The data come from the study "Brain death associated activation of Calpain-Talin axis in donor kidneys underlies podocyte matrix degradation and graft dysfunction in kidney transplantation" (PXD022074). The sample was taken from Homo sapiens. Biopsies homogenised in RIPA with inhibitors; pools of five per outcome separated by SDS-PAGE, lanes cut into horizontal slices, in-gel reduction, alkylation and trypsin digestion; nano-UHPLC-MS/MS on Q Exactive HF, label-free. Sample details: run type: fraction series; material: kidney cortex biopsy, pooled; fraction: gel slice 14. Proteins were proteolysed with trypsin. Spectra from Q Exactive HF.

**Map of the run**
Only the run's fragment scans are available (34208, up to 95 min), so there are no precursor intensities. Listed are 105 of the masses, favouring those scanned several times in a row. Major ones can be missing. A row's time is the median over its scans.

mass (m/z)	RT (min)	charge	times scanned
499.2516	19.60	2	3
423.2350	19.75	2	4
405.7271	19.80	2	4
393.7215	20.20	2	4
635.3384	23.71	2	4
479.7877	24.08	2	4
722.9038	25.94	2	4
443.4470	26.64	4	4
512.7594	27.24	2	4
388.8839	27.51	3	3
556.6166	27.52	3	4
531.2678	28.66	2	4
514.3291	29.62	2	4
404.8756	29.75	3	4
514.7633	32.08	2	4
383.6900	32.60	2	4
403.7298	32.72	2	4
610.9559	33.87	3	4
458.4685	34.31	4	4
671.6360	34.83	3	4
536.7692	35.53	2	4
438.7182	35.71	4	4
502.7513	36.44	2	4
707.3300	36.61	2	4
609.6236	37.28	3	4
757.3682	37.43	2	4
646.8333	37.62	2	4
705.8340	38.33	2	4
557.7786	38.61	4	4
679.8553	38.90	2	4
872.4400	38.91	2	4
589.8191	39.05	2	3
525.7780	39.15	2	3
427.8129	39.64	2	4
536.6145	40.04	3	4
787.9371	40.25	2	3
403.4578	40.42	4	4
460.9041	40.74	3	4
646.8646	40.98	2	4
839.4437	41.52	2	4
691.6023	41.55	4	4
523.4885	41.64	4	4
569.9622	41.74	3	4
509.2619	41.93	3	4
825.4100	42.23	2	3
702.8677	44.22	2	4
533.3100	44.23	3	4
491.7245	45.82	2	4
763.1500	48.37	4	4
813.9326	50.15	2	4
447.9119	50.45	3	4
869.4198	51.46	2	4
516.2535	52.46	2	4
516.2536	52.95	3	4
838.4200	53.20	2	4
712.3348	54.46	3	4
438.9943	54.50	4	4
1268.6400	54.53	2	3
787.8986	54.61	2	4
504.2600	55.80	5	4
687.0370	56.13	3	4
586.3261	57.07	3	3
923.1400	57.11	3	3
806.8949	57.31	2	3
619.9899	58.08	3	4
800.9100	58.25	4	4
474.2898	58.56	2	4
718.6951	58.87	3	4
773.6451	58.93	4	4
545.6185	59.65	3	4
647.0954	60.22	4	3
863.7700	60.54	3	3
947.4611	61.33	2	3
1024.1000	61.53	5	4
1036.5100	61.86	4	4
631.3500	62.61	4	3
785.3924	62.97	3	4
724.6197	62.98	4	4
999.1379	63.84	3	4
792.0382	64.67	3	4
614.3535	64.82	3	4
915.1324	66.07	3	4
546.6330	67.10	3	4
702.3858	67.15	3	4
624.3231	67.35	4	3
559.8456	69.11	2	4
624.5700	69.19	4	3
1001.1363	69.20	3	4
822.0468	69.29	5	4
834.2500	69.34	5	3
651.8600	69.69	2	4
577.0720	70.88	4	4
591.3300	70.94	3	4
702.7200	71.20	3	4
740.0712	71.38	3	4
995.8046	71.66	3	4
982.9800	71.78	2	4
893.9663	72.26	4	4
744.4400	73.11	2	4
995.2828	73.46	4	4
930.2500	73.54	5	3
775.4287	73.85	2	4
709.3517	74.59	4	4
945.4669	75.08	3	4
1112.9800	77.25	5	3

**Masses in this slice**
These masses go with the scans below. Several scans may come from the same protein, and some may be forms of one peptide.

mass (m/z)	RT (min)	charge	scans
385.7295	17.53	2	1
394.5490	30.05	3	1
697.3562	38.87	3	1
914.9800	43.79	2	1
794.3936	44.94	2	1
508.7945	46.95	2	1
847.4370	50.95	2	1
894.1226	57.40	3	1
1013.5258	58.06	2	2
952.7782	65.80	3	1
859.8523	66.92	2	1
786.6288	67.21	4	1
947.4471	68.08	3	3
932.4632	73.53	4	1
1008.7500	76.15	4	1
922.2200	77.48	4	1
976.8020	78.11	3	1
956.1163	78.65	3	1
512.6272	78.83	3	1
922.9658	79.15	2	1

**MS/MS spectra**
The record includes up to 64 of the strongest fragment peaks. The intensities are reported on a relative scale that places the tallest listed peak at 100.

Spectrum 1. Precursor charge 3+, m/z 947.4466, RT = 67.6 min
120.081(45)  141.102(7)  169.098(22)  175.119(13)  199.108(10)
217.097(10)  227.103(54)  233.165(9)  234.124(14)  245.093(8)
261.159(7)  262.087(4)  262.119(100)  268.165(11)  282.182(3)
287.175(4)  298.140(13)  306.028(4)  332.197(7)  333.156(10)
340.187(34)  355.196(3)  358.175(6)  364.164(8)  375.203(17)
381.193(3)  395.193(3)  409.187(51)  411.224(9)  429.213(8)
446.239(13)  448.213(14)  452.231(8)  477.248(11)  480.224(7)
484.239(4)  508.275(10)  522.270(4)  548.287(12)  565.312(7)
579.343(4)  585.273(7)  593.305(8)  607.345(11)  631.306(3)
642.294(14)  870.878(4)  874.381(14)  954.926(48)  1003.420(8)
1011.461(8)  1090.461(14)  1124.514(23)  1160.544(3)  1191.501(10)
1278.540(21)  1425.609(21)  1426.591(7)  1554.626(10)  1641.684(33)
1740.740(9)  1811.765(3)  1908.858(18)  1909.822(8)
Suggested sequence: FNFLAPELPAVSEFSTSETMGHSADR, 0.99
Ions assigned:
120.081(45) [immonium F]  141.102(7) [int. AP-CO]  169.098(22) [int. AP]  175.119(13) [y1]  199.108(10) [int. PE-CO]
217.097(10) [n/a]  227.103(54) [int. PE]  233.165(9) [int. FL-CO]  234.124(14) [a2]  245.093(8) [b2-NH3]
261.159(7) [int. FL]  262.087(4) [n/a]  262.119(100) [b2]  268.165(11) [int. PAV]  282.182(3) [int. LAP]
287.175(4) [n/a]  298.140(13) [int. APE]  306.028(4) [n/a]  332.197(7) [int. FLA]  333.156(10) [n/a]
340.187(34) [int. PEL]  355.196(3) [int. PAVS]  358.175(6) [n/a]  364.164(8) [n/a]  375.203(17) [int. NFL]
381.193(3) [a3]  395.193(3) [n/a]  409.187(51) [b3]  411.224(9) [int. LAPE]  429.213(8) [n/a]
446.239(13) [int. NFLA]  448.213(14) [y4]  452.231(8) [n/a]  477.248(11) [n/a]  480.224(7) [n/a]
484.239(4) [int. PAVSE]  508.275(10) [int. PELPA]  522.270(4) [b4]  548.287(12) [n/a]  565.312(7) [a5]
579.343(4) [n/a]  585.273(7) [y5]  593.305(8) [b5]  607.345(11) [int. PELPAV]  631.306(3) [int. PAVSEF]
642.294(14) [y6]  870.878(4) [y16++]  874.381(14) [y8]  954.926(48) [y18++]  1003.420(8) [y9]
1011.461(8) [y19++]  1090.461(14) [y10]  1124.514(23) [y21++]  1160.544(3) [n/a]  1191.501(10) [y11]
1278.540(21) [y12]  1425.609(21) [y13]  1426.591(7) [n/a]  1554.626(10) [y14]  1641.684(33) [y15]
1740.740(9) [y16]  1811.765(3) [y17]  1908.858(18) [y18]  1909.822(8) [n/a]

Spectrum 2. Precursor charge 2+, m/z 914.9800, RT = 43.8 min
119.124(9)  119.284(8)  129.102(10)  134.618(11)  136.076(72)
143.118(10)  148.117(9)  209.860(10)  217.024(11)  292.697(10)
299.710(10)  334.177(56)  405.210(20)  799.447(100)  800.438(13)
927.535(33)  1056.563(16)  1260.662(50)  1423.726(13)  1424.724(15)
Suggested sequence: unassigned
Seems to contain ions of: GIYAYGFEKPSAIQQR, 2+, precursor 914.47. Ions: 334.177 b3; 405.210 b4; 799.447 y7; 927.535 y8; 1260.662 y11; 1423.726 y12

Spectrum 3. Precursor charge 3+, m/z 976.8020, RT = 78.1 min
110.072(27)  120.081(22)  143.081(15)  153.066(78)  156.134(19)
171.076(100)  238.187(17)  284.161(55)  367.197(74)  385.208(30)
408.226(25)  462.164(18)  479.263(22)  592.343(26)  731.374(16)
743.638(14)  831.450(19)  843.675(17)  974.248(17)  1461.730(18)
Suggested sequence: [+42.0106]-AGLTMNDIDAFEFHEAFSGQILANFK, 0.40
Ions assigned:
110.072(27) [immonium H]  120.081(22) [immonium F]  143.081(15) [a2]  153.066(78) [b2-H2O]  156.134(19) [n/a]
171.076(100) [b2]  238.187(17) [n/a]  284.161(55) [b3]  367.197(74) [b4-H2O]  385.208(30) [b4]
408.226(25) [y3]  462.164(18) [int. TMND]  479.263(22) [y4]  592.343(26) [y5]  731.374(16) [y13++]
743.638(14) [n/a]  831.450(19) [n/a]  843.675(17) [n/a]  974.248(17) [n/a]  1461.730(18) [y13]

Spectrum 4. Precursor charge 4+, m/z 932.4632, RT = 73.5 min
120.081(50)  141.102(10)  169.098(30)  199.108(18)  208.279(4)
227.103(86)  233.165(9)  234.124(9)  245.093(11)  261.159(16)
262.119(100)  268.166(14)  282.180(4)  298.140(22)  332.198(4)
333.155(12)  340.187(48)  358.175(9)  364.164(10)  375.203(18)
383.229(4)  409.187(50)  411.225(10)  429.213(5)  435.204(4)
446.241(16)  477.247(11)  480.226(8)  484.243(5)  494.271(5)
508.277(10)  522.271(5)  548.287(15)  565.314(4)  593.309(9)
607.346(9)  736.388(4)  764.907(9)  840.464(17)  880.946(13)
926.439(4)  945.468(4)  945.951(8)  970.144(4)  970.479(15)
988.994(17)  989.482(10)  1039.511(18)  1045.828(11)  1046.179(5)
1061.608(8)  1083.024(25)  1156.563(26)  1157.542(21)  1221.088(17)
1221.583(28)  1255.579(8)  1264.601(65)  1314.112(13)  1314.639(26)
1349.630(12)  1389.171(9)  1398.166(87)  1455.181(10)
Against scan 1, this peptide measures about 886.51 Da heavier. The peaks in common include scan 1's b2, b3, b4 and b5. Shifted by that mass, divided by the ion's charge: that scan's y1 to 1061.608 (y10 here), y16++ to 1314.112 (y25++ here), y18++ to 1398.166 (y27++ here).
Suggested sequence: FNFLAPELPAVSEFSTSETMGHSADRLAAAFAVSR, 0.99
Ions assigned:
120.081(50) [immonium F]  141.102(10) [int. AP-CO]  169.098(30) [int. AP]  199.108(18) [int. PE-CO]  208.279(4) [n/a]
227.103(86) [int. PE]  233.165(9) [int. FL-CO]  234.124(9) [a2]  245.093(11) [b2-NH3]  261.159(16) [int. FL]
262.119(100) [b2]  268.166(14) [int. PAV]  282.180(4) [int. LAP]  298.140(22) [int. APE]  332.198(4) [int. FLA]
333.155(12) [n/a]  340.187(48) [int. PEL]  358.175(9) [n/a]  364.164(10) [n/a]  375.203(18) [int. NFL]
383.229(4) [n/a]  409.187(50) [b3]  411.225(10) [int. LAPE]  429.213(5) [n/a]  435.204(4) [n/a]
446.241(16) [int. NFLA]  477.247(11) [n/a]  480.226(8) [n/a]  484.243(5) [int. PAVSE]  494.271(5) [n/a]
508.277(10) [int. PELPA]  522.271(5) [b4]  548.287(15) [n/a]  565.314(4) [a5]  593.309(9) [b5]
607.346(9) [int. PELPAV]  736.388(4) [y14++]  764.907(9) [y15++]  840.464(17) [n/a]  880.946(13) [y17++]
926.439(4) [n/a]  945.468(4) [y18++]  945.951(8) [n/a]  970.144(4) [y28+++]  970.479(15) [n/a]
988.994(17) [y19++]  989.482(10) [n/a]  1039.511(18) [y20++]  1045.828(11) [n/a]  1046.179(5) [n/a]
1061.608(8) [y10]  1083.024(25) [y21++]  1156.563(26) [y22++]  1157.542(21) [n/a]  1221.088(17) [y23++]
1221.583(28) [y23++ iso1]  1255.579(8) [y24-H2O++]  1264.601(65) [y24++]  1314.112(13) [y25++]  1314.639(26) [n/a]
1349.630(12) [y26++]  1389.171(9) [y27-H2O++]  1398.166(87) [y27++]  1455.181(10) [n/a]

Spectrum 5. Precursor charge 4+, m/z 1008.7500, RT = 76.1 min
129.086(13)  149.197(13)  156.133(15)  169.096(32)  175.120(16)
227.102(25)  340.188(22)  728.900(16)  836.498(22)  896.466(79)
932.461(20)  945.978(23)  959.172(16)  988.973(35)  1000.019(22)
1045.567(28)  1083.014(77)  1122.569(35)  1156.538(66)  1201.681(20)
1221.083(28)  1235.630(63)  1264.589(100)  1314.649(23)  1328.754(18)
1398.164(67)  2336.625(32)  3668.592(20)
Suggested sequence: FRFNFLAPELPAVSEFSTSETMGHSADRLAAAFAVSR selected as M+2, 0.90
Ions assigned:
129.086(13) [n/a]  149.197(13) [n/a]  156.133(15) [n/a]  169.096(32) [int. AP]  175.120(16) [y1]
227.102(25) [int. PE]  340.188(22) [n/a]  728.900(16) [n/a]  836.498(22) [n/a]  896.466(79) [b7]
932.461(20) [y27+++]  945.978(23) [n/a]  959.172(16) [n/a]  988.973(35) [y19++]  1000.019(22) [n/a]
1045.567(28) [n/a]  1083.014(77) [y21++]  1122.569(35) [b9]  1156.538(66) [y22++]  1201.681(20) [n/a]
1221.083(28) [y23++]  1235.630(63) [b10]  1264.589(100) [y24++]  1314.649(23) [n/a]  1328.754(18) [n/a]
1398.164(67) [y27++]  2336.625(32) [n/a]  3668.592(20) [n/a]

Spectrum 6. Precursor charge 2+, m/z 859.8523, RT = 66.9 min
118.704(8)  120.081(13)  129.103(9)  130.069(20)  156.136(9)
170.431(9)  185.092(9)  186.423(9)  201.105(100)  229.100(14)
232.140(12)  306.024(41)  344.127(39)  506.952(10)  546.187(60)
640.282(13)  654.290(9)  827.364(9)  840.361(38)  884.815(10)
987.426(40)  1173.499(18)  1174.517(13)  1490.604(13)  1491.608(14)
Suggested sequence: [+26.0157]-AMDSDWFAENYMGR, 0.90
Ions assigned:
118.704(8) [n/a]  120.081(13) [immonium F]  129.103(9) [n/a]  130.069(20) [n/a]  156.136(9) [n/a]
170.431(9) [n/a]  185.092(9) [n/a]  186.423(9) [n/a]  201.105(100) [a2]  229.100(14) [b2]
232.140(12) [y2]  306.024(41) [n/a]  344.127(39) [b3]  506.952(10) [n/a]  546.187(60) [b5]
640.282(13) [y5]  654.290(9) [n/a]  827.364(9) [n/a]  840.361(38) [y7]  884.815(10) [n/a]
987.426(40) [y8]  1173.499(18) [y9]  1174.517(13) [n/a]  1490.604(13) [y12]  1491.608(14) [y12 iso1]

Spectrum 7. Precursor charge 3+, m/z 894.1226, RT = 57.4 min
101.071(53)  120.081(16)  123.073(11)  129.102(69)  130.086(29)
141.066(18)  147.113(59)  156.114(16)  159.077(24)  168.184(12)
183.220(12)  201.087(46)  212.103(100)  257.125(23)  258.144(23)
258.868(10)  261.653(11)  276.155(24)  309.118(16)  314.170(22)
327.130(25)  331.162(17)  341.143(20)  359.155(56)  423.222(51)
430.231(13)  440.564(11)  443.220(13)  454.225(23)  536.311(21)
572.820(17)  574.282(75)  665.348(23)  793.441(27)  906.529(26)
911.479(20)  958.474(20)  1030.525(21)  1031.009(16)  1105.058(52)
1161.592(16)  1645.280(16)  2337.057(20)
Suggested sequence: GTAELMQQKEATTEQQLKELFEK, 0.99
Ions assigned:
101.071(53) [immonium Q]  120.081(16) [immonium F]  123.073(11) [n/a]  129.102(69) [y1-H2O]  130.086(29) [y1-NH3]
141.066(18) [b2-H2O]  147.113(59) [y1]  156.114(16) [n/a]  159.077(24) [b2]  168.184(12) [n/a]
183.220(12) [n/a]  201.087(46) [int. AE]  212.103(100) [b3-H2O]  257.125(23) [int. QQ]  258.144(23) [y2-H2O]
258.868(10) [n/a]  261.653(11) [n/a]  276.155(24) [y2]  309.118(16) [n/a]  314.170(22) [int. AEL]
327.130(25) [n/a]  331.162(17) [a4]  341.143(20) [b4-H2O]  359.155(56) [b4]  423.222(51) [y3]
430.231(13) [int. KEAT]  440.564(11) [n/a]  443.220(13) [n/a]  454.225(23) [b5-H2O]  536.311(21) [y4]
572.820(17) [y9-H2O++]  574.282(75) [n/a]  665.348(23) [y5]  793.441(27) [y6]  906.529(26) [y7]
911.479(20) [y15++]  958.474(20) [n/a]  1030.525(21) [y17-H2O++]  1031.009(16) [n/a]  1105.058(52) [y18++]
1161.592(16) [y19++]  1645.280(16) [n/a]  2337.057(20) [n/a]

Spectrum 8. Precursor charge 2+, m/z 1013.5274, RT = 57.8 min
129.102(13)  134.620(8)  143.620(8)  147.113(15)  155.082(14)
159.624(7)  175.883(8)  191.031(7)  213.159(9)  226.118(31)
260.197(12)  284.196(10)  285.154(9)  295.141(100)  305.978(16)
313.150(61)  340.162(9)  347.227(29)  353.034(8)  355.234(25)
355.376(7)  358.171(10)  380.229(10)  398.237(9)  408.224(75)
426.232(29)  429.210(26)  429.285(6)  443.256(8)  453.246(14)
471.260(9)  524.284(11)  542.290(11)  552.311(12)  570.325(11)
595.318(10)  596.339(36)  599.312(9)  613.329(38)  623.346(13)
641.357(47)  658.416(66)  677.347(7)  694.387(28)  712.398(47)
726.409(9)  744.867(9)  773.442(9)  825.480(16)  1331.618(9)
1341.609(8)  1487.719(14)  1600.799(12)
Suggested sequence: [+26.0157]-AGASIIGVNC[+57.0215]HFDPTISLK, 0.90
Ions assigned:
129.102(13) [y1-H2O]  134.620(8) [n/a]  143.620(8) [n/a]  147.113(15) [y1]  155.082(14) [b2]
159.624(7) [n/a]  175.883(8) [n/a]  191.031(7) [n/a]  213.159(9) [n/a]  226.118(31) [b3]
260.197(12) [y2]  284.196(10) [int. IIG]  285.154(9) [a4]  295.141(100) [b4-H2O]  305.978(16) [n/a]
313.150(61) [b4]  340.162(9) [n/a]  347.227(29) [y3]  353.034(8) [n/a]  355.234(25) [n/a]
355.376(7) [n/a]  358.171(10) [n/a]  380.229(10) [n/a]  398.237(9) [a5]  408.224(75) [b5-H2O]
426.232(29) [b5]  429.210(26) [n/a]  429.285(6) [n/a]  443.256(8) [n/a]  453.246(14) [n/a]
471.260(9) [n/a]  524.284(11) [n/a]  542.290(11) [n/a]  552.311(12) [n/a]  570.325(11) [n/a]
595.318(10) [n/a]  596.339(36) [b7]  599.312(9) [n/a]  613.329(38) [n/a]  623.346(13) [n/a]
641.357(47) [n/a]  658.416(66) [y6]  677.347(7) [n/a]  694.387(28) [n/a]  712.398(47) [n/a]
726.409(9) [n/a]  744.867(9) [n/a]  773.442(9) [y7]  825.480(16) [n/a]  1331.618(9) [y11]
1341.609(8) [n/a]  1487.719(14) [y13]  1600.799(12) [y14]

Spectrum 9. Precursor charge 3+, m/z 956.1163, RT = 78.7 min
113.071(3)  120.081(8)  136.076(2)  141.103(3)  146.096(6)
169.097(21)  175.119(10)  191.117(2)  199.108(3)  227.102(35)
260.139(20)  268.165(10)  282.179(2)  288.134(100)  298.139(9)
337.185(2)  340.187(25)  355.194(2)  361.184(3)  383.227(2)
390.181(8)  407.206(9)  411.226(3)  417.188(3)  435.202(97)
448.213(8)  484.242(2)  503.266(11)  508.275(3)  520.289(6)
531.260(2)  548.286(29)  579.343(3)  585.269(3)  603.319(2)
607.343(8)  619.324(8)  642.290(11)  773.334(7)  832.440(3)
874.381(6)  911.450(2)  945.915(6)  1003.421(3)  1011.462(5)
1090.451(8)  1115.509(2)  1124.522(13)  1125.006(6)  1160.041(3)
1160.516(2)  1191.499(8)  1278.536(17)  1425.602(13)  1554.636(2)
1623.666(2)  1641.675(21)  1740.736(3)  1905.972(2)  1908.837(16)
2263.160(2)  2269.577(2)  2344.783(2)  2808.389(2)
Compared with scan 1, the neutral mass is about 26.01 Da heavier. Recurring here: scan 1's y12, y13, y14, y15, y16, y18, y19++ and y21++. Moved by the same mass: scan 1's b2 to 288.134, b3 to 435.202, b4 to 548.286, b5 to 619.324.
Suggested sequence: [+26.0157]-FNFLAPELPAVSEFSTSETMGHSADR, 0.90
Ions assigned:
113.071(3) [n/a]  120.081(8) [immonium F]  136.076(2) [n/a]  141.103(3) [int. AP-CO]  146.096(6) [a1]
169.097(21) [int. AP]  175.119(10) [y1]  191.117(2) [n/a]  199.108(3) [int. PE-CO]  227.102(35) [int. PE]
260.139(20) [a2]  268.165(10) [int. PAV]  282.179(2) [int. LAP]  288.134(100) [b2]  298.139(9) [int. APE]
337.185(2) [n/a]  340.187(25) [int. PEL]  355.194(2) [int. PAVS]  361.184(3) [y3]  383.227(2) [n/a]
390.181(8) [n/a]  407.206(9) [a3]  411.226(3) [n/a]  417.188(3) [b3-H2O]  435.202(97) [b3]
448.213(8) [y4]  484.242(2) [int. PAVSE]  503.266(11) [n/a]  508.275(3) [int. PELPA]  520.289(6) [a4]
531.260(2) [b4-NH3]  548.286(29) [b4]  579.343(3) [n/a]  585.269(3) [y5]  603.319(2) [n/a]
607.343(8) [int. PELPAV]  619.324(8) [b5]  642.290(11) [y6]  773.334(7) [y7]  832.440(3) [n/a]
874.381(6) [y8]  911.450(2) [n/a]  945.915(6) [y18-H2O++]  1003.421(3) [y9]  1011.462(5) [y19++]
1090.451(8) [y10]  1115.509(2) [y21-H2O++]  1124.522(13) [y21++]  1125.006(6) [n/a]  1160.041(3) [y22++]
1160.516(2) [n/a]  1191.499(8) [y11]  1278.536(17) [y12]  1425.602(13) [y13]  1554.636(2) [y14]
1623.666(2) [y15-H2O]  1641.675(21) [y15]  1740.736(3) [y16]  1905.972(2) [n/a]  1908.837(16) [y18]
2263.160(2) [n/a]  2269.577(2) [n/a]  2344.783(2) [n/a]  2808.389(2) [n/a]

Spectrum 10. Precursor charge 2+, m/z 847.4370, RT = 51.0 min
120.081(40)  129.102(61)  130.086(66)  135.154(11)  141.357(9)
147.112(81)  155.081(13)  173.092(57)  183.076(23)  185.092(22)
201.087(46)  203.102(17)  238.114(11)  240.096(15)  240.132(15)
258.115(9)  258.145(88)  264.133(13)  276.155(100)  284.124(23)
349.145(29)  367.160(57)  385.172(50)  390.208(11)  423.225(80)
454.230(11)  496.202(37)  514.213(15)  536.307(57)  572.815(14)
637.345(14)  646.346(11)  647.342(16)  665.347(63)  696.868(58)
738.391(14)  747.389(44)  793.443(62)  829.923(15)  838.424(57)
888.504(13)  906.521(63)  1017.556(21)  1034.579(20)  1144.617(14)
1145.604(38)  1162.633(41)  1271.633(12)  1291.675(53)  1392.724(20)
Compared with scan 7, the neutral mass is about 986.49 Da lighter. Shared peaks include that scan's y1, y2, y3, y4, y5, y6 and y7.
Suggested sequence: EATTEQQLKELFEK, 0.99
Ions assigned:
120.081(40) [immonium F]  129.102(61) [y1-H2O]  130.086(66) [y1-NH3]  135.154(11) [n/a]  141.357(9) [n/a]
147.112(81) [y1]  155.081(13) [n/a]  173.092(57) [a2]  183.076(23) [b2-H2O]  185.092(22) [int. TT-H2O]
201.087(46) [b2]  203.102(17) [int. TT]  238.114(11) [n/a]  240.096(15) [n/a]  240.132(15) [n/a]
258.115(9) [n/a]  258.145(88) [y2-H2O]  264.133(13) [n/a]  276.155(100) [y2]  284.124(23) [b3-H2O]
349.145(29) [n/a]  367.160(57) [n/a]  385.172(50) [b4-H2O]  390.208(11) [n/a]  423.225(80) [y3]
454.230(11) [n/a]  496.202(37) [n/a]  514.213(15) [b5-H2O]  536.307(57) [y4]  572.815(14) [y9-H2O++]
637.345(14) [y10-H2O++]  646.346(11) [y10++]  647.342(16) [y5-H2O]  665.347(63) [y5]  696.868(58) [y11++]
738.391(14) [y12-H2O++]  747.389(44) [y12++]  793.443(62) [y6]  829.923(15) [n/a]  838.424(57) [parent-H2O++]
888.504(13) [y7-H2O]  906.521(63) [y7]  1017.556(21) [y8-NH3]  1034.579(20) [y8]  1144.617(14) [y9-H2O]
1145.604(38) [y9-NH3]  1162.633(41) [y9]  1271.633(12) [b11]  1291.675(53) [y10]  1392.724(20) [y11]

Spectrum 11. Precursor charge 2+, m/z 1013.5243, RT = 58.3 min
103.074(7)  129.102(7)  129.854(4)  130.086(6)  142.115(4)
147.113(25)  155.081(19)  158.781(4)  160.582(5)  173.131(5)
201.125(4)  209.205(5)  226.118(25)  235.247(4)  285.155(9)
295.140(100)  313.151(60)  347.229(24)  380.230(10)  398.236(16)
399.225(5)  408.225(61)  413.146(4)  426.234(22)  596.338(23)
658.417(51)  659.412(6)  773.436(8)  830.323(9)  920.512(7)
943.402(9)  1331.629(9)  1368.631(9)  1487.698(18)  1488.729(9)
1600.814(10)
Same precursor as scan 8 and at about the same time. The peaks in common include scan 8's b5, b7, y1, y3, y6, y7, y11 and y14.
Suggested sequence: [+26.0157]-AGASIIGVNC[+57.0215]HFDPTISLK, 0.90
Ions assigned:
103.074(7) [n/a]  129.102(7) [y1-H2O]  129.854(4) [n/a]  130.086(6) [y1-NH3]  142.115(4) [n/a]
147.113(25) [y1]  155.081(19) [b2]  158.781(4) [n/a]  160.582(5) [n/a]  173.131(5) [n/a]
201.125(4) [int. SI]  209.205(5) [n/a]  226.118(25) [b3]  235.247(4) [n/a]  285.155(9) [a4]
295.140(100) [b4-H2O]  313.151(60) [b4]  347.229(24) [y3]  380.230(10) [n/a]  398.236(16) [a5]
399.225(5) [int. PTIS]  408.225(61) [b5-H2O]  413.146(4) [n/a]  426.234(22) [b5]  596.338(23) [b7]
658.417(51) [y6]  659.412(6) [n/a]  773.436(8) [y7]  830.323(9) [n/a]  920.512(7) [y8]
943.402(9) [n/a]  1331.629(9) [y11]  1368.631(9) [b13]  1487.698(18) [n/a]  1488.729(9) [n/a]
1600.814(10) [y14]

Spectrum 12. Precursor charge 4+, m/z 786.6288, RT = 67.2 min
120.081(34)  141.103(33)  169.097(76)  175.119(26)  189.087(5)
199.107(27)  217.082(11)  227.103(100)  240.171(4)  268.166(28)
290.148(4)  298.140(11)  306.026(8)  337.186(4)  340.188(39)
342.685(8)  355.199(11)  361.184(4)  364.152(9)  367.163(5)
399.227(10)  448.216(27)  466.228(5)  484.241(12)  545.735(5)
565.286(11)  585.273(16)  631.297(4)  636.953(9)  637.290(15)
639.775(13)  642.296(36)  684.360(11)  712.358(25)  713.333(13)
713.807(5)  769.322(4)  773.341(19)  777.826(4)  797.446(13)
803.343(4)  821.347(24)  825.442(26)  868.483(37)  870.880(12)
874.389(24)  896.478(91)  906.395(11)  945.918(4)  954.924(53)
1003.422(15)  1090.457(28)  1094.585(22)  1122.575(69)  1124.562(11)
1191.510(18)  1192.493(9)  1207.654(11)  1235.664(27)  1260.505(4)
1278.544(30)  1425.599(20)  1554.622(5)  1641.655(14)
Relative to scan 1, the neutral mass is about 303.17 Da heavier. Recurring here: that scan's y8, y9, y10, y11, y12, y13, y16++ and y18++. Shifted by that mass: that scan's b2 to 565.286 (b4 here), b3 to 712.358 (b5 here), b4 to 825.442 (b6 here), b5 to 896.478 (b7 here).
Suggested sequence: FRFNFLAPELPAVSEFSTSETMGHSADR, 0.99
Ions assigned:
120.081(34) [immonium F]  141.103(33) [int. AP-CO]  169.097(76) [int. AP]  175.119(26) [y1]  189.087(5) [int. ST]
199.107(27) [int. PE-CO]  217.082(11) [int. SE]  227.103(100) [int. PE]  240.171(4) [n/a]  268.166(28) [int. PAV]
290.148(4) [y2]  298.140(11) [int. APE]  306.026(8) [n/a]  337.186(4) [n/a]  340.188(39) [int. PEL]
342.685(8) [n/a]  355.199(11) [int. PAVS]  361.184(4) [y3]  364.152(9) [y10+++]  367.163(5) [n/a]
399.227(10) [n/a]  448.216(27) [y4]  466.228(5) [n/a]  484.241(12) [int. PAVSE]  545.735(5) [y10++]
565.286(11) [b4]  585.273(16) [y5]  631.297(4) [n/a]  636.953(9) [y18+++]  637.290(15) [y18+++ iso1]
639.775(13) [y12++]  642.296(36) [y6]  684.360(11) [a5]  712.358(25) [b5]  713.333(13) [n/a]
713.807(5) [n/a]  769.322(4) [y14-NH3++]  773.341(19) [y7]  777.826(4) [y14++]  797.446(13) [a6]
803.343(4) [n/a]  821.347(24) [y15++]  825.442(26) [b6]  868.483(37) [a7]  870.880(12) [y16++]
874.389(24) [y8]  896.478(91) [b7]  906.395(11) [y17++]  945.918(4) [y18-H2O++]  954.924(53) [y18++]
1003.422(15) [y9]  1090.457(28) [y10]  1094.585(22) [a9]  1122.575(69) [b9]  1124.562(11) [n/a]
1191.510(18) [y11]  1192.493(9) [n/a]  1207.654(11) [n/a]  1235.664(27) [b10]  1260.505(4) [n/a]
1278.544(30) [y12]  1425.599(20) [y13]  1554.622(5) [n/a]  1641.655(14) [n/a]

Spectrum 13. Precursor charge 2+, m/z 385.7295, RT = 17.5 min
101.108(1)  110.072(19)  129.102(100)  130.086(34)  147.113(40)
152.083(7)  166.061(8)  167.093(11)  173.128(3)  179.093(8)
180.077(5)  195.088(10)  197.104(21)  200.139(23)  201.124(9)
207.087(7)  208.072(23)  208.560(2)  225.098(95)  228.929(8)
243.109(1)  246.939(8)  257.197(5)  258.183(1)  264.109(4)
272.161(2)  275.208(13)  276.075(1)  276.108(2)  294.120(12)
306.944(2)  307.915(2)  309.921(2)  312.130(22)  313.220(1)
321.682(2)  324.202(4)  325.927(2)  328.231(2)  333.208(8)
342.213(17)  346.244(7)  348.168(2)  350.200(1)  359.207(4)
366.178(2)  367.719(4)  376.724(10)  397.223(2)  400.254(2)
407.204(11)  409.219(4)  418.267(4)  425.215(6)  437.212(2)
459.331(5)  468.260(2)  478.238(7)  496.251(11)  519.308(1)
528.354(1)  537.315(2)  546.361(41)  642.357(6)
Suggested sequence: SHSLAKK, 0.99
Ions assigned:
101.108(1) [immonium K]  110.072(19) [immonium H]  129.102(100) [y1-H2O]  130.086(34) [y1-NH3]  147.113(40) [y1]
152.083(7) [n/a]  166.061(8) [n/a]  167.093(11) [n/a]  173.128(3) [int. SL-CO]  179.093(8) [n/a]
180.077(5) [n/a]  195.088(10) [n/a]  197.104(21) [a2]  200.139(23) [int. AK]  201.124(9) [int. SL]
207.087(7) [b2-H2O]  208.072(23) [n/a]  208.560(2) [n/a]  225.098(95) [b2]  228.929(8) [n/a]
243.109(1) [n/a]  246.939(8) [n/a]  257.197(5) [y2-H2O]  258.183(1) [y2-NH3]  264.109(4) [n/a]
272.161(2) [int. SLA]  275.208(13) [y2]  276.075(1) [n/a]  276.108(2) [n/a]  294.120(12) [b3-H2O]
306.944(2) [n/a]  307.915(2) [n/a]  309.921(2) [n/a]  312.130(22) [b3]  313.220(1) [n/a]
321.682(2) [n/a]  324.202(4) [n/a]  325.927(2) [n/a]  328.231(2) [y3-H2O]  333.208(8) [y6-H2O++]
342.213(17) [y6++]  346.244(7) [y3]  348.168(2) [n/a]  350.200(1) [n/a]  359.207(4) [n/a]
366.178(2) [n/a]  367.719(4) [n/a]  376.724(10) [parent-H2O++]  397.223(2) [n/a]  400.254(2) [int. SLAK]
407.204(11) [b4-H2O]  409.219(4) [int. HSLA]  418.267(4) [n/a]  425.215(6) [b4]  437.212(2) [n/a]
459.331(5) [y4]  468.260(2) [a5]  478.238(7) [b5-H2O]  496.251(11) [b5]  519.308(1) [n/a]
528.354(1) [y5-H2O]  537.315(2) [n/a]  546.361(41) [y5]  642.357(6) [n/a]

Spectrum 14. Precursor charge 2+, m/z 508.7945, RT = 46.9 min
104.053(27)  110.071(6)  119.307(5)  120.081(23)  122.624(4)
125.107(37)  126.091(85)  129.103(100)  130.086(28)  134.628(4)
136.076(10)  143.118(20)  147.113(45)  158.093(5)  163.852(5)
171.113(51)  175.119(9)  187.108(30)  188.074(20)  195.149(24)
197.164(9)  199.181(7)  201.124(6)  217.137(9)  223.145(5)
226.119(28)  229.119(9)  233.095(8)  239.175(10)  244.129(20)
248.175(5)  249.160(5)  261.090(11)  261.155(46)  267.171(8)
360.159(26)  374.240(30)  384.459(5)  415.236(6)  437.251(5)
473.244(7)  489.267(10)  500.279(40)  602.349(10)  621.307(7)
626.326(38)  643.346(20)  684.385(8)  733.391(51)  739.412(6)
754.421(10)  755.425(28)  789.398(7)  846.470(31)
Suggested sequence: [+42.0106]-KLMLDLNK, 0.90
Ions assigned:
104.053(27) [immonium M]  110.071(6) [n/a]  119.307(5) [n/a]  120.081(23) [n/a]  122.624(4) [n/a]
125.107(37) [n/a]  126.091(85) [n/a]  129.103(100) [y1-H2O]  130.086(28) [y1-NH3]  134.628(4) [n/a]
136.076(10) [n/a]  143.118(20) [a1]  147.113(45) [y1]  158.093(5) [n/a]  163.852(5) [n/a]
171.113(51) [b1]  175.119(9) [n/a]  187.108(30) [n/a]  188.074(20) [n/a]  195.149(24) [n/a]
197.164(9) [n/a]  199.181(7) [n/a]  201.124(6) [int. LD-CO]  217.137(9) [n/a]  223.145(5) [n/a]
226.119(28) [n/a]  229.119(9) [int. LD]  233.095(8) [n/a]  239.175(10) [n/a]  244.129(20) [y2-NH3]
248.175(5) [n/a]  249.160(5) [n/a]  261.090(11) [n/a]  261.155(46) [y2]  267.171(8) [b2-NH3]
360.159(26) [int. MLD]  374.240(30) [y3]  384.459(5) [n/a]  415.236(6) [b3]  437.251(5) [n/a]
473.244(7) [int. LMLD]  489.267(10) [y4]  500.279(40) [parent-NH3++]  602.349(10) [y5]  621.307(7) [n/a]
626.326(38) [b5-NH3]  643.346(20) [b5]  684.385(8) [n/a]  733.391(51) [y6]  739.412(6) [b6-NH3]
754.421(10) [n/a]  755.425(28) [n/a]  789.398(7) [n/a]  846.470(31) [y7]

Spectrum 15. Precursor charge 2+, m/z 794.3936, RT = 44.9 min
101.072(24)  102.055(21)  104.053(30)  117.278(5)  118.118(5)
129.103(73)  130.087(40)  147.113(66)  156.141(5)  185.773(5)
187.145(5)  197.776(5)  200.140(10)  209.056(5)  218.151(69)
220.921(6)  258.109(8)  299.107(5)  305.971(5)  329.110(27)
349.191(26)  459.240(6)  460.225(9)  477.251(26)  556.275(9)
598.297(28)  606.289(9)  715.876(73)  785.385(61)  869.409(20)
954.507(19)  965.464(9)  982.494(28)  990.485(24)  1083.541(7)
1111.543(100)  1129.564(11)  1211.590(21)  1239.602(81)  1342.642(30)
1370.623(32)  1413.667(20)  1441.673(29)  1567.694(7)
Suggested sequence: [+42.0106]-DNGIRPSSLEQMAK, 0.90
Ions assigned:
101.072(24) [immonium Q]  102.055(21) [immonium E]  104.053(30) [immonium M]  117.278(5) [n/a]  118.118(5) [n/a]
129.103(73) [y1-H2O]  130.087(40) [y1-NH3]  147.113(66) [y1]  156.141(5) [n/a]  185.773(5) [n/a]
187.145(5) [n/a]  197.776(5) [n/a]  200.140(10) [y2-H2O]  209.056(5) [n/a]  218.151(69) [y2]
220.921(6) [n/a]  258.109(8) [int. EQ]  299.107(5) [n/a]  305.971(5) [n/a]  329.110(27) [b3]
349.191(26) [y3]  459.240(6) [y4-H2O]  460.225(9) [y4-NH3]  477.251(26) [y4]  556.275(9) [b10++]
598.297(28) [b5]  606.289(9) [y5]  715.876(73) [y13++]  785.385(61) [parent-H2O++]  869.409(20) [b8]
954.507(19) [a9]  965.464(9) [b9-NH3]  982.494(28) [b9]  990.485(24) [y9]  1083.541(7) [a10]
1111.543(100) [b10]  1129.564(11) [y10-NH3]  1211.590(21) [n/a]  1239.602(81) [b11]  1342.642(30) [a12]
1370.623(32) [b12]  1413.667(20) [n/a]  1441.673(29) [b13]  1567.694(7) [n/a]

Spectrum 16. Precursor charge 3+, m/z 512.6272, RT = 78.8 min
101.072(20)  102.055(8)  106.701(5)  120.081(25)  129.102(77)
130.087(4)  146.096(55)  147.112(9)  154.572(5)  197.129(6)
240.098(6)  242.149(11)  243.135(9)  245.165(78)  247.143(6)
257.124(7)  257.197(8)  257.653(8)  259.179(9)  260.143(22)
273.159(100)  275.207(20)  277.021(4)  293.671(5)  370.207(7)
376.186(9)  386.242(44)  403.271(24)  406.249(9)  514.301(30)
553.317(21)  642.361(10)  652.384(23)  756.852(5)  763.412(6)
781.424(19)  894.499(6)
Suggested sequence: [+26.0157]-VFLQQLEVFMKK, 0.90
Ions assigned:
101.072(20) [immonium Q]  102.055(8) [immonium E]  106.701(5) [n/a]  120.081(25) [immonium F]  129.102(77) [y1-H2O]
130.087(4) [y1-NH3]  146.096(55) [n/a]  147.112(9) [y1]  154.572(5) [n/a]  197.129(6) [n/a]
240.098(6) [n/a]  242.149(11) [int. LQ]  243.135(9) [int. LE]  245.165(78) [a2]  247.143(6) [int. VF]
257.124(7) [int. QQ]  257.197(8) [y2-H2O]  257.653(8) [n/a]  259.179(9) [n/a]  260.143(22) [int. MK]
273.159(100) [b2]  275.207(20) [y2]  277.021(4) [n/a]  293.671(5) [n/a]  370.207(7) [int. LQQ]
376.186(9) [int. EVF]  386.242(44) [b3]  403.271(24) [n/a]  406.249(9) [y3]  514.301(30) [b4]
553.317(21) [y4]  642.361(10) [b5]  652.384(23) [y5]  756.852(5) [n/a]  763.412(6) [y6-H2O]
781.424(19) [y6]  894.499(6) [n/a]

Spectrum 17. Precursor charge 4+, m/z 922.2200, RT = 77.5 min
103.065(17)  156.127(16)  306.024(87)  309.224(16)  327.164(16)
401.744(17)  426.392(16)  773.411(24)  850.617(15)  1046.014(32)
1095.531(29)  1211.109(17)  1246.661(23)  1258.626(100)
Suggested sequence: AAGELGIAVC[+57.0215]NIPSAAVEETADSTIC[+57.0215]HILNLYRR selected as M+1, 0.55; or AAGELGIAVC[+57.0215]N[+0.9840]IPSAAVEETADSTIC[+57.0215]HILNLYRR, 0.05
The 1 Da shift has two readings: isotope or deamidation.
Ions assigned (first sequence):
103.065(17) [n/a]  156.127(16) [n/a]  306.024(87) [n/a]  309.224(16) [n/a]  327.164(16) [int. PSAA]
401.744(17) [n/a]  426.392(16) [n/a]  773.411(24) [y12++]  850.617(15) [n/a]  1046.014(32) [y17++]
1095.531(29) [y18++]  1211.109(17) [n/a]  1246.661(23) [n/a]  1258.626(100) [y22++]

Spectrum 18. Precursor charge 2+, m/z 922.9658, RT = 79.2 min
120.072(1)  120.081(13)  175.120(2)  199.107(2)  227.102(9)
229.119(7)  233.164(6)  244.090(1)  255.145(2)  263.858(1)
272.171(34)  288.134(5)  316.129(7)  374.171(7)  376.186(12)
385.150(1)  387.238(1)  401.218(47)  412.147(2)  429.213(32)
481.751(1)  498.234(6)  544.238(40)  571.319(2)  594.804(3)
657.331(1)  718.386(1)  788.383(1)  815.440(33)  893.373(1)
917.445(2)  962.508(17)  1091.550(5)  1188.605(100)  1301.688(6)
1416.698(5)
Suggested sequence: [-17.0265]-QGFIDLPEFPFGLEPR, 0.99
Ions assigned:
120.072(1) [n/a]  120.081(13) [immonium F]  175.120(2) [y1]  199.107(2) [int. PE-CO]  227.102(9) [int. PE]
229.119(7) [int. ID]  233.164(6) [n/a]  244.090(1) [n/a]  255.145(2) [y2-NH3]  263.858(1) [n/a]
272.171(34) [y2]  288.134(5) [a3]  316.129(7) [b3]  374.171(7) [int. PEF]  376.186(12) [int. FID]
385.150(1) [n/a]  387.238(1) [n/a]  401.218(47) [y3]  412.147(2) [n/a]  429.213(32) [b4]
481.751(1) [n/a]  498.234(6) [n/a]  544.238(40) [b5]  571.319(2) [y5]  594.804(3) [y10++]
657.331(1) [n/a]  718.386(1) [y6]  788.383(1) [n/a]  815.440(33) [y7]  893.373(1) [n/a]
917.445(2) [n/a]  962.508(17) [y8]  1091.550(5) [y9]  1188.605(100) [y10]  1301.688(6) [y11]
1416.698(5) [n/a]

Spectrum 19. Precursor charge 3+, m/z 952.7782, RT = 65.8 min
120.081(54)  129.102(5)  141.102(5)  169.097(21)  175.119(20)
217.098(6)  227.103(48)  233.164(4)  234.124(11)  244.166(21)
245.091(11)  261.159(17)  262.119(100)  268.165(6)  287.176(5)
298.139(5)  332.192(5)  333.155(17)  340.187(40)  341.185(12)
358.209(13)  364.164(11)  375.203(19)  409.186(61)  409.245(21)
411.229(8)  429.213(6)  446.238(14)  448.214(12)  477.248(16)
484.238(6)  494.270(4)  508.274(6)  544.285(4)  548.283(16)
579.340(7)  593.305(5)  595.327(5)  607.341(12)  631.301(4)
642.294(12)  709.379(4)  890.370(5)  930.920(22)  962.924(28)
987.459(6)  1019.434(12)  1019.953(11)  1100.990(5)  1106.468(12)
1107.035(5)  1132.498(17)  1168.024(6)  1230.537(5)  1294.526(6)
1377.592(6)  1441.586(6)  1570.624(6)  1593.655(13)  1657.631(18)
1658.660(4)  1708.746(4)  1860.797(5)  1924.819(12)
Against scan 1, this peptide measures about 15.99 Da heavier. Shared peaks include that scan's b2, b3, b5, y1, y4 and y6. Shifted by that mass: scan 1's y8 to 890.370, y9 to 1019.434, y10 to 1106.468, y12 to 1294.526, y13 to 1441.586.
Suggested sequence: FNFLAPELPAVSEFSTSETM[+15.9949]GHSADR, 0.99
Ions assigned:
120.081(54) [immonium F]  129.102(5) [n/a]  141.102(5) [int. AP-CO]  169.097(21) [int. AP]  175.119(20) [y1]
217.098(6) [n/a]  227.103(48) [int. PE]  233.164(4) [int. FL-CO]  234.124(11) [a2]  244.166(21) [n/a]
245.091(11) [b2-NH3]  261.159(17) [int. FL]  262.119(100) [b2]  268.165(6) [int. PAV]  287.176(5) [n/a]
298.139(5) [int. APE]  332.192(5) [n/a]  333.155(17) [n/a]  340.187(40) [int. PEL]  341.185(12) [n/a]
358.209(13) [n/a]  364.164(11) [n/a]  375.203(19) [int. NFL]  409.186(61) [b3]  409.245(21) [n/a]
411.229(8) [n/a]  429.213(6) [n/a]  446.238(14) [int. NFLA]  448.214(12) [y4]  477.248(16) [n/a]
484.238(6) [int. PAVSE]  494.270(4) [n/a]  508.274(6) [int. PELPA]  544.285(4) [n/a]  548.283(16) [n/a]
579.340(7) [n/a]  593.305(5) [b5]  595.327(5) [n/a]  607.341(12) [int. PELPAV]  631.301(4) [n/a]
642.294(12) [y6]  709.379(4) [n/a]  890.370(5) [y8]  930.920(22) [y18-CH4SO++]  962.924(28) [y18++]
987.459(6) [n/a]  1019.434(12) [y9]  1019.953(11) [n/a]  1100.990(5) [n/a]  1106.468(12) [y10]
1107.035(5) [n/a]  1132.498(17) [y21++]  1168.024(6) [y22++]  1230.537(5) [y12-CH4SO]  1294.526(6) [y12]
1377.592(6) [y13-CH4SO]  1441.586(6) [y13]  1570.624(6) [y14]  1593.655(13) [n/a]  1657.631(18) [n/a]
1658.660(4) [n/a]  1708.746(4) [n/a]  1860.797(5) [n/a]  1924.819(12) [y18]

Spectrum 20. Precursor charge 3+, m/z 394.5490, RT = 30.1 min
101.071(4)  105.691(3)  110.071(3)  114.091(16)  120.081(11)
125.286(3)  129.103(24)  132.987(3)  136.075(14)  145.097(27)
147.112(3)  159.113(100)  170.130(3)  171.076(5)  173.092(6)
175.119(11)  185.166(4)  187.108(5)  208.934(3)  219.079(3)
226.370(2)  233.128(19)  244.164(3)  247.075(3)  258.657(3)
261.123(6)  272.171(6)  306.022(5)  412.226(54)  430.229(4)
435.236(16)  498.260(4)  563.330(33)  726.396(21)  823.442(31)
Suggested sequence: SVTAPYKYPR, 0.99
Ions assigned:
101.071(4) [n/a]  105.691(3) [n/a]  110.071(3) [n/a]  114.091(16) [n/a]  120.081(11) [n/a]
125.286(3) [n/a]  129.103(24) [n/a]  132.987(3) [n/a]  136.075(14) [immonium Y]  145.097(27) [int. TA-CO]
147.112(3) [n/a]  159.113(100) [a2]  170.130(3) [n/a]  171.076(5) [n/a]  173.092(6) [int. TA]
175.119(11) [y1]  185.166(4) [n/a]  187.108(5) [b2]  208.934(3) [n/a]  219.079(3) [n/a]
226.370(2) [n/a]  233.128(19) [int. PY-CO]  244.164(3) [n/a]  247.075(3) [n/a]  258.657(3) [n/a]
261.123(6) [int. PY]  272.171(6) [y2]  306.022(5) [n/a]  412.226(54) [y6++]  430.229(4) [n/a]
435.236(16) [y3]  498.260(4) [y8++]  563.330(33) [y4]  726.396(21) [y5]  823.442(31) [y6]

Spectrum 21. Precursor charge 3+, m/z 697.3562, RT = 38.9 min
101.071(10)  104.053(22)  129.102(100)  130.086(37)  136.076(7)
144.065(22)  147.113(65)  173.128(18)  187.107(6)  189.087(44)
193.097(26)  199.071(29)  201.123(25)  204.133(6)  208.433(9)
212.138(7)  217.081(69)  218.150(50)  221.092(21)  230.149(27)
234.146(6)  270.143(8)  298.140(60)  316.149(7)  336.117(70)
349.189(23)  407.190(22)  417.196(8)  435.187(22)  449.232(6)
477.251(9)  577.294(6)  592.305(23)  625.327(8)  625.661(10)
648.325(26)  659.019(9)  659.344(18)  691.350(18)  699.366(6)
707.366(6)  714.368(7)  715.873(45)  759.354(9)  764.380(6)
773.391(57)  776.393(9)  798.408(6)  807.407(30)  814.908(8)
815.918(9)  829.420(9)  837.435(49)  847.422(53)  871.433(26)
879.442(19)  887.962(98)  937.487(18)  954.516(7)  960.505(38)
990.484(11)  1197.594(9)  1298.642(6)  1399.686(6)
Relative to scan 15, the neutral mass is about 502.27 Da heavier. Recurring here: scan 15's y1, y2, y3, y4, y9 and y13++. Shifted by that mass, divided by the ion's charge: scan 15's b10++ to 807.407 (b15++ here).
Suggested sequence: DTVTKDNGIRPSSLEQMAK, 0.99
Ions assigned:
101.071(10) [immonium Q]  104.053(22) [immonium M]  129.102(100) [y1-H2O]  130.086(37) [y1-NH3]  136.076(7) [n/a]
144.065(22) [n/a]  147.113(65) [y1]  173.128(18) [n/a]  187.107(6) [n/a]  189.087(44) [a2]
193.097(26) [n/a]  199.071(29) [b2-H2O]  201.123(25) [y2-NH3]  204.133(6) [n/a]  208.433(9) [n/a]
212.138(7) [int. TK-H2O]  217.081(69) [b2]  218.150(50) [y2]  221.092(21) [n/a]  230.149(27) [int. TK]
234.146(6) [n/a]  270.143(8) [n/a]  298.140(60) [b3-H2O]  316.149(7) [b3]  336.117(70) [n/a]
349.189(23) [y3]  407.190(22) [b8-H2O++]  417.196(8) [b4]  435.187(22) [n/a]  449.232(6) [n/a]
477.251(9) [y4]  577.294(6) [n/a]  592.305(23) [y16+++]  625.327(8) [y17+++]  625.661(10) [y17+++ iso1]
648.325(26) [n/a]  659.019(9) [n/a]  659.344(18) [n/a]  691.350(18) [parent-H2O+++]  699.366(6) [n/a]
707.366(6) [y13-NH3++]  714.368(7) [n/a]  715.873(45) [y13++]  759.354(9) [n/a]  764.380(6) [y14-H2O++]
773.391(57) [y14++]  776.393(9) [n/a]  798.408(6) [b15-H2O++]  807.407(30) [b15++]  814.908(8) [n/a]
815.918(9) [n/a]  829.420(9) [n/a]  837.435(49) [y15++]  847.422(53) [n/a]  871.433(26) [b16++]
879.442(19) [y16-NH3++]  887.962(98) [y16++]  937.487(18) [y17++]  954.516(7) [n/a]  960.505(38) [n/a]
990.484(11) [y9]  1197.594(9) [n/a]  1298.642(6) [n/a]  1399.686(6) [n/a]
Looks chimeric with: GYDVIAQAQSGTGK, 2+, precursor 697.85. Ions: 204.133 y2; 221.092 b2; 336.117 b3; 435.187 b4; 449.232 y5; 577.294 y6; 648.325 y7; 776.393 y8; 847.422 y9; 960.505 y10

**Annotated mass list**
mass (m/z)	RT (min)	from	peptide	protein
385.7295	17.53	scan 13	SHSLAKK	HADHB
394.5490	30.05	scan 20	SVTAPYKYPR	ACSM2B (or a close relative)
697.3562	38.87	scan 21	DTVTKDNGIRPSSLEQMAK	HADHB
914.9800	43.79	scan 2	unassigned	-
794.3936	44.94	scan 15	[+42.0106]-DNGIRPSSLEQMAK	HADHB
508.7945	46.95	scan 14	[+42.0106]-KLMLDLNK	HADHB
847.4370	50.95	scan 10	EATTEQQLKELFEK	BHMT
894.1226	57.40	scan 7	GTAELMQQKEATTEQQLKELFEK	BHMT
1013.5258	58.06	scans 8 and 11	[+26.0157]-AGASIIGVNC[+57.0215]HFDPTISLK	BHMT
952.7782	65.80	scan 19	FNFLAPELPAVSEFSTSETM[+15.9949]GHSADR	HADHB
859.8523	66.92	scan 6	[+26.0157]-AMDSDWFAENYMGR	HADHB
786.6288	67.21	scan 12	FRFNFLAPELPAVSEFSTSETMGHSADR	HADHB
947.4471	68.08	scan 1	FNFLAPELPAVSEFSTSETMGHSADR	HADHB
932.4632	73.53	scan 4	FNFLAPELPAVSEFSTSETMGHSADRLAAAFAVSR	HADHB
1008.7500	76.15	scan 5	FRFNFLAPELPAVSEFSTSETMGHSADRLAAAFAVSR selected as M+2	HADHB
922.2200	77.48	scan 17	AAGELGIAVC[+57.0215]NIPSAAVEETADSTIC[+57.0215]HILNLYRR selected as M+1 (uncertain)	CTBP2, if the peptide is right
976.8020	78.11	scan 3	[+42.0106]-AGLTMNDIDAFEFHEAFSGQILANFK (only a guess)	HADHB, if the peptide is right
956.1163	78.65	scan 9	[+26.0157]-FNFLAPELPAVSEFSTSETMGHSADR	HADHB
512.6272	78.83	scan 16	[+26.0157]-VFLQQLEVFMKK	BHMT
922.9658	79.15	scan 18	[-17.0265]-QGFIDLPEFPFGLEPR	BHMT

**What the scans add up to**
- Scans 1, 4, 5, 6, 9, 12, 13, 14, 15, 19 and 21: 9 peptides of Trifunctional enzyme subunit beta, mitochondrial (HADHB, P55084). These scans cover residues 181-188, 202-238, 248-254, 273-291 and 392-405 of its 474 residues. Scan 3 may belong here too.
- Scans 7, 8, 10, 11, 16 and 18: 5 peptides of Betaine--homocysteine S-methyltransferase 1 (BHMT, Q93088). These scans cover residues 140-151, 208-226, 259-274 and 378-400 of its 406 residues.